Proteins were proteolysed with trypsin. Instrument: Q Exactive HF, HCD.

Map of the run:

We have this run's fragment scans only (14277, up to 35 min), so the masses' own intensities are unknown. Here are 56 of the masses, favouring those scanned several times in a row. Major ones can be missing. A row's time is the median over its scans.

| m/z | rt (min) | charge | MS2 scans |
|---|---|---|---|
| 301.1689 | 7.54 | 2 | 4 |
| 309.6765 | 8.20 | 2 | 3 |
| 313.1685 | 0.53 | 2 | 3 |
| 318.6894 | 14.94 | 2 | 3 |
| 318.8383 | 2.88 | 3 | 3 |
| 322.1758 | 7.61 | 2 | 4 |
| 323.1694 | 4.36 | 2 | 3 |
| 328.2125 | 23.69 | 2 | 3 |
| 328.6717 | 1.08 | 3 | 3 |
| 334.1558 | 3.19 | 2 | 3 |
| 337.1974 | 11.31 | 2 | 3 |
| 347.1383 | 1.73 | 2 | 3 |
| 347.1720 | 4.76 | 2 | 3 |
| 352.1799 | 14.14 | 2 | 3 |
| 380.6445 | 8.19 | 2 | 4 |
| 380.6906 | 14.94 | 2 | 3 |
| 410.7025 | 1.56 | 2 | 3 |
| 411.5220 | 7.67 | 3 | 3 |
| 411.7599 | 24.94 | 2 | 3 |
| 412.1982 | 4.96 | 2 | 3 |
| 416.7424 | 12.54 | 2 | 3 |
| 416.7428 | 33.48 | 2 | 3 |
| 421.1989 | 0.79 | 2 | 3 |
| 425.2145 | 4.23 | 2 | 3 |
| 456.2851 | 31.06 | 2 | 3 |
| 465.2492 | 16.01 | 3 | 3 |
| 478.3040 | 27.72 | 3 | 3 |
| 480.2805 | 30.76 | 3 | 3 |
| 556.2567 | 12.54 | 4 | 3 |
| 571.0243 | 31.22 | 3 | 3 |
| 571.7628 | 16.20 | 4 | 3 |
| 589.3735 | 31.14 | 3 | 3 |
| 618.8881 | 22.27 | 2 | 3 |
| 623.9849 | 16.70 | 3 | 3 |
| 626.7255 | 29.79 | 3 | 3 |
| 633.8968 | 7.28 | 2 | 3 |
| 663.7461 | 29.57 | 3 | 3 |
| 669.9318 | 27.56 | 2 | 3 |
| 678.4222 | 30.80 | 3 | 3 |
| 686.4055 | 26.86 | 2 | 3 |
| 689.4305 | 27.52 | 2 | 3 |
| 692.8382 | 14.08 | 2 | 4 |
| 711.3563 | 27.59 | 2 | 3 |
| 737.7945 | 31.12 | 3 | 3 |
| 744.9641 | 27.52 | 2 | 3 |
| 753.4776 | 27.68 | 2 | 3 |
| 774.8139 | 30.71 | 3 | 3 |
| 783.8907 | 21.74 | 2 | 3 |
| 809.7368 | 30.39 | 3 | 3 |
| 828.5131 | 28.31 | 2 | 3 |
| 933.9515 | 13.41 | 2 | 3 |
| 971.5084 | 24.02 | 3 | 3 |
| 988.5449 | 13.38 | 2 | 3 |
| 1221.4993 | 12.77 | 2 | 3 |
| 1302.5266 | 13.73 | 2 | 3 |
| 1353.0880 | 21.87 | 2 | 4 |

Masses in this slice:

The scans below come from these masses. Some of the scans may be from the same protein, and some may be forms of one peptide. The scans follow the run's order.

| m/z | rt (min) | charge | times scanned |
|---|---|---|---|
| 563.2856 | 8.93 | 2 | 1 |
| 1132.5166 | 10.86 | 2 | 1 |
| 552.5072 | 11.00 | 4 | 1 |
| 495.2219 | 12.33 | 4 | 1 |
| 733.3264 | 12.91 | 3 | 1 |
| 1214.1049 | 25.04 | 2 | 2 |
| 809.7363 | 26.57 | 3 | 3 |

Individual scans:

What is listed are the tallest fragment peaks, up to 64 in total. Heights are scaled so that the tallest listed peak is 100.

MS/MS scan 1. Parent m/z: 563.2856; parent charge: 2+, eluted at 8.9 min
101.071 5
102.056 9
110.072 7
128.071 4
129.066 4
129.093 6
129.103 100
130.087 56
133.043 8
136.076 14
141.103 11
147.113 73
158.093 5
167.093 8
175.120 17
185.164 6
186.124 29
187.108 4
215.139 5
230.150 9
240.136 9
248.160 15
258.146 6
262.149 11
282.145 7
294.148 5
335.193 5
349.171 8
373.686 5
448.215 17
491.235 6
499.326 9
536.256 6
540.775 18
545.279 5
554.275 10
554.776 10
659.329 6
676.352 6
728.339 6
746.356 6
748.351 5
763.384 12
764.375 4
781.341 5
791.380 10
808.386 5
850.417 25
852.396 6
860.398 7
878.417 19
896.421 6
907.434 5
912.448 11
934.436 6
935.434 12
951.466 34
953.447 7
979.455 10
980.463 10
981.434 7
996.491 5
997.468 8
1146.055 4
Fragment ions: no assignments
Assignment: not identified

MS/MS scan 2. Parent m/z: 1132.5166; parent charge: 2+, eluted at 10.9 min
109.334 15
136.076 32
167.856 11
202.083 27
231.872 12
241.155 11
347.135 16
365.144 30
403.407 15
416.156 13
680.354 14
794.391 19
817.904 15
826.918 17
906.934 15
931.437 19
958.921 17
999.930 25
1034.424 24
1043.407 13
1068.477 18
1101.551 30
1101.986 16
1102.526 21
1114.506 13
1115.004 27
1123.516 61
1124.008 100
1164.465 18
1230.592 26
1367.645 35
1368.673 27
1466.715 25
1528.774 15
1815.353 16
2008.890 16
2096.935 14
Fragment ions:
680.35 y5
794.39 y6 +N
931.44 y7 +H
1101.55 y9 +GL
1230.59 y10 +E
1367.65 y11 +H
1466.72 y12 +V
826.92 y14²⁺ +SV
906.93 y15²⁺ +C[Carbamidomethyl]
202.08 b2 +NS
365.14 b3 +Y
1034.42 b9
817.90 y14-H2O²⁺
347.14 b3-H2O
999.93 b17-H2O²⁺
1123.52 parent-H2O²⁺
1124.01 parent-NH3²⁺
136.08 immonium Y
Assignment: NSYSC[Carbamidomethyl]SVVHEGLHNH[Carbamidomethyl]HTTK (0.35); alternatively NSYSC[Carbamidomethyl]SVVHEGLHNHH[Carbamidomethyl]TTK (0.35)
Positional isomers that this scan does not fully resolve.

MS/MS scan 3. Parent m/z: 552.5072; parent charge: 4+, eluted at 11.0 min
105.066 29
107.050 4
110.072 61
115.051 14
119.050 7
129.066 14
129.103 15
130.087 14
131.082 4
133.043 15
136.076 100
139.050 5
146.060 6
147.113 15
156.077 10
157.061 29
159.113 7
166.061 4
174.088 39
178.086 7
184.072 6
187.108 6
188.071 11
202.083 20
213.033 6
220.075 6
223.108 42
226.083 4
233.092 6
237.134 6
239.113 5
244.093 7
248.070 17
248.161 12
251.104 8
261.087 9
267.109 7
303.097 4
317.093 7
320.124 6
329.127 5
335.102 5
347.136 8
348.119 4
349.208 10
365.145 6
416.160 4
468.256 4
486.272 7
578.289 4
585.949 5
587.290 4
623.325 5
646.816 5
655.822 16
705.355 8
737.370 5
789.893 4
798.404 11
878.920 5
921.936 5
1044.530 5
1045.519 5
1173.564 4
Fragment ions:
147.11 y1 +K
248.16 y2 +T
349.21 y3 +T
486.27 y4 +H
623.33 y5 +H
737.37 y6 +N
1044.53 y9 +GLH
1173.56 y10 +E
587.29 y10²⁺
655.82 y11²⁺ +H
705.36 y12²⁺ +V
798.40 y14²⁺ +SV
585.95 y15³⁺ +C[Carbamidomethyl]
921.94 y16²⁺ +S
202.08 b2 +NS
365.15 b3 +Y
129.10 y1-H2O
130.09 y1-NH3
468.26 y4-H2O
578.29 y10-H2O²⁺
646.82 y11-H2O²⁺
789.89 y14-NH3²⁺
184.07 b2-H2O
347.14 b3-H2O
348.12 b3-NH3
174.09 a2
159.11 SV-CO internal
187.11 SV internal
220.08 SC[Carbamidomethyl]-CO internal
223.11 SY-CO internal
233.09 SY-H2O internal
237.13 VH internal
239.11 HT internal
248.07 SC[Carbamidomethyl] internal
251.10 SY internal
267.11 HE internal
317.09 SC[Carbamidomethyl]S-H2O internal
335.10 SC[Carbamidomethyl]S internal
110.07 immonium H
133.04 immonium C(cam)
136.08 immonium Y
Assignment: NSYSC[Carbamidomethyl]SVVHEGLHNHHTTK (0.99)

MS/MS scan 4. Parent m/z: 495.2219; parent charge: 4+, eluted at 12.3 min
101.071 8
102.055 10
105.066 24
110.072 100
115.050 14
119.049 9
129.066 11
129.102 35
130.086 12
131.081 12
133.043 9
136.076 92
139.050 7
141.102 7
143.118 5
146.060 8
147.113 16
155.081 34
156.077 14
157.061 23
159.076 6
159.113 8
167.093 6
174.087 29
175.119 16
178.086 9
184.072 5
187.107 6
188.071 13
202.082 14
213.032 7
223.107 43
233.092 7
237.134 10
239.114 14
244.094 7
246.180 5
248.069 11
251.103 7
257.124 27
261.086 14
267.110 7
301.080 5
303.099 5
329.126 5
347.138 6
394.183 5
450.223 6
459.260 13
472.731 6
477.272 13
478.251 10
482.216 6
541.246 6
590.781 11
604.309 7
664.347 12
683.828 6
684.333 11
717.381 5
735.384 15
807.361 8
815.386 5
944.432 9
Against scan 3, this peptide measures about 229.14 Da lighter. Shared peaks include that scan's b2. Moved by the same mass, divided by the ion's charge: scan 3's y4 to 257.12 (y2 here), y5 to 394.18 (y3 here), y9 to 815.39 (y7 here), y10 to 944.43 (y8 here), y11²⁺ to 541.25 (y9²⁺ here).
Fragment ions:
257.12 y2 +HT
129.07 y2²⁺
394.18 y3 +H
815.39 y7
944.43 y8 +E
541.25 y9²⁺ +H
590.78 y10²⁺ +V
683.83 y12²⁺ +SV
807.36 y14²⁺ +SC[Carbamidomethyl]
202.08 b2 +NS
102.06 y1-H2O
239.11 y2-H2O
184.07 b2-H2O
347.14 b3-H2O
174.09 a2
110.07 immonium H
133.04 immonium C(cam)
136.08 immonium Y
Assignment: NSYSC[Carbamidomethyl]SVVHEGLHNHHT (0.99)

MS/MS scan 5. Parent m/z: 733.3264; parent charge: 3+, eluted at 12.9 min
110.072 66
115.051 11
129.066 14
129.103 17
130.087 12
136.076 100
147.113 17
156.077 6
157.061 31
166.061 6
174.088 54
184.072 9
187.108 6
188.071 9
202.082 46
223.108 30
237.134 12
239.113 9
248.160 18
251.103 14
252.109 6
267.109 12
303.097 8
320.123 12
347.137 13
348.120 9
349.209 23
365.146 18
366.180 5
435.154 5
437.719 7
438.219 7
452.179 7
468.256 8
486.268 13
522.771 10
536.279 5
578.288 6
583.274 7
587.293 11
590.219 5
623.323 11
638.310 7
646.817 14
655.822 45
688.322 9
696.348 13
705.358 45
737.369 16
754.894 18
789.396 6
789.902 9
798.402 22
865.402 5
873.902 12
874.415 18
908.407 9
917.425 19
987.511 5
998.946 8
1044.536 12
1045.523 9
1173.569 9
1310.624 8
Against scan 3, the neutral mass is about 9.04 Da lighter. The peaks in common include scan 3's y5, y6, y9, y10, y10²⁺, y11²⁺, y12²⁺ and y14²⁺. Shifted by that mass, divided by the ion's charge: scan 3's y16²⁺ to 917.43.
Fragment ions:
147.11 y1 +K
248.16 y2 +T
349.21 y3 +T
486.27 y4 +H
623.32 y5 +H
737.37 y6 +N
437.72 y7²⁺ +H
987.51 y8 +L
1044.54 y9 +G
522.77 y9²⁺
1173.57 y10 +E
587.29 y10²⁺
1310.62 y11 +H
655.82 y11²⁺
705.36 y12²⁺ +V
754.89 y13²⁺ +V
798.40 y14²⁺ +S
873.90 y15²⁺ +C[Trioxidation]
917.43 y16²⁺ +S
998.95 y17²⁺ +Y
202.08 b2 +NS
365.15 b3 +Y
452.18 b4 +S
129.10 y1-H2O
130.09 y1-NH3
468.26 y4-H2O
578.29 y10-H2O²⁺
646.82 y11-H2O²⁺
696.35 y12-H2O²⁺
789.40 y14-H2O²⁺
789.90 y14-NH3²⁺
865.40 y15-NH3²⁺
908.41 y16-H2O²⁺
184.07 b2-H2O
347.14 b3-H2O
348.12 b3-NH3
435.15 b4-NH3
174.09 a2
187.11 SV internal
223.11 SY-CO internal
237.13 VH internal
239.11 HT internal
251.10 SY internal
252.11 HN internal
267.11 HE internal
366.18 VHE internal
110.07 immonium H
136.08 immonium Y
438.22 y7²⁺ iso1
Assignment: NSYSC[Trioxidation]SVVHEGLHNHHTTK (0.90)

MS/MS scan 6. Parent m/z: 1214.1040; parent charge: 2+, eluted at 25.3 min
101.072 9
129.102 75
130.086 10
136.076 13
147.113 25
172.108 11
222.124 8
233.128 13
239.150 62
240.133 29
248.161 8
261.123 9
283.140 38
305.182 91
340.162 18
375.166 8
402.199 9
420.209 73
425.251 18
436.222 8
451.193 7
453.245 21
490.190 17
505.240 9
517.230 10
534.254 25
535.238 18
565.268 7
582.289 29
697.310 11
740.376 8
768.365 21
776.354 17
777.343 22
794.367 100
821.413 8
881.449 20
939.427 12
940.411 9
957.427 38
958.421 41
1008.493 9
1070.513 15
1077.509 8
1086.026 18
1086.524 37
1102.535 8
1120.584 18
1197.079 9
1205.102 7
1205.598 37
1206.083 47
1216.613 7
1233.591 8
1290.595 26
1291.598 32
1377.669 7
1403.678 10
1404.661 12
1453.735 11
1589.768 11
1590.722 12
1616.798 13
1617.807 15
Fragment ions:
147.11 y1 +K
248.16 y2 +T
305.18 y3 +G
420.21 y4 +D
534.25 y5 +N
697.31 y6 +Y
794.37 y7 +P
957.43 y8 +Y
1070.51 y9 +I
1233.59 y10 +Y
1290.60 y11 +G
1403.68 y12 +I
1589.77 y13 +W
1086.03 y19²⁺
129.10 y1-H2O
130.09 y1-NH3
402.20 y4-H2O
517.23 y5-NH3
776.35 y7-H2O
777.34 y7-NH3
939.43 y8-H2O
940.41 y8-NH3
1077.51 y19-NH3²⁺
239.15 b2-H2O
240.13 b2-NH3
821.41 b8-NH3
1120.58 b10-NH3
1453.74 b13-NH3
1616.80 b14-NH3
101.07 a1
1205.10 parent-H2O²⁺
1205.60 parent-NH3²⁺
233.13 YP-CO internal
261.12 YP internal
283.14 PGQ internal
340.16 PGQG internal
375.17 PYN internal
453.25 PGQGL internal
490.19 PYND internal
582.29 PGQGLE internal
136.08 immonium Y
1086.52 y19²⁺ iso1
1291.60 y11 iso1
1617.81 b14-NH3 iso1
Assignment: QKPGQGLEWIGYIYPYNDGTK (0.75)

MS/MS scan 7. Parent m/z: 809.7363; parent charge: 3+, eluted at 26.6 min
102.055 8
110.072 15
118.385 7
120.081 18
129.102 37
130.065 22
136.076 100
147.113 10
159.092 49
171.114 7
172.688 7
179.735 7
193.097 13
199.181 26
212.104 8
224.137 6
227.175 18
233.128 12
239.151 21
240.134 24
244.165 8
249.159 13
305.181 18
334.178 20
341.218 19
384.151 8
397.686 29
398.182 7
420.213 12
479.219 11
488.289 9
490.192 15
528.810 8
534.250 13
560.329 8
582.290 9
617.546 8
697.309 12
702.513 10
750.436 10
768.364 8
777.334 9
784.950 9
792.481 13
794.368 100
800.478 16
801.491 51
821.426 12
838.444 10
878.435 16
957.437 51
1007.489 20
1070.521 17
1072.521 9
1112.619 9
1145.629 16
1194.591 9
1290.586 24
Fragment ions:
147.11 y1 +K
305.18 y3 +GT
420.21 y4 +D
534.25 y5 +N
697.31 y6 +Y
794.37 y7 +P
397.69 y7²⁺
957.44 y8 +Y
479.22 y8²⁺
1070.52 y9 +I
1290.59 y11 +GY
838.44 b8
129.10 y1-H2O
777.33 y7-NH3
239.15 b2-H2O
240.13 b2-NH3
120.08 b2-H2O²⁺
821.43 b8-NH3
1007.49 b9-NH3
171.11 GL internal
334.18 IGY internal
490.19 PYND internal
582.29 PGQGLE internal
102.06 immonium E
136.08 immonium Y
159.09 immonium W
Assignment: QKPGQGLEWIGYIYPYNDGTK (0.75)

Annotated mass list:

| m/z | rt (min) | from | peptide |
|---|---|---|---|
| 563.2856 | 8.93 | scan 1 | not assigned |
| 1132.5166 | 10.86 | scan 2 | NSYSC[Carbamidomethyl]SVVHEGLHNH[Carbamidomethyl]HTTK (only a guess) |
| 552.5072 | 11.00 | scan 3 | NSYSC[Carbamidomethyl]SVVHEGLHNHHTTK |
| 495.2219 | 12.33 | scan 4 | NSYSC[Carbamidomethyl]SVVHEGLHNHHT |
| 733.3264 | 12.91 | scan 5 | NSYSC[Trioxidation]SVVHEGLHNHHTTK |
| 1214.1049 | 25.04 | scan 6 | QKPGQGLEWIGYIYPYNDGTK (uncertain) |
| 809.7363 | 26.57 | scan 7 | QKPGQGLEWIGYIYPYNDGTK (uncertain) |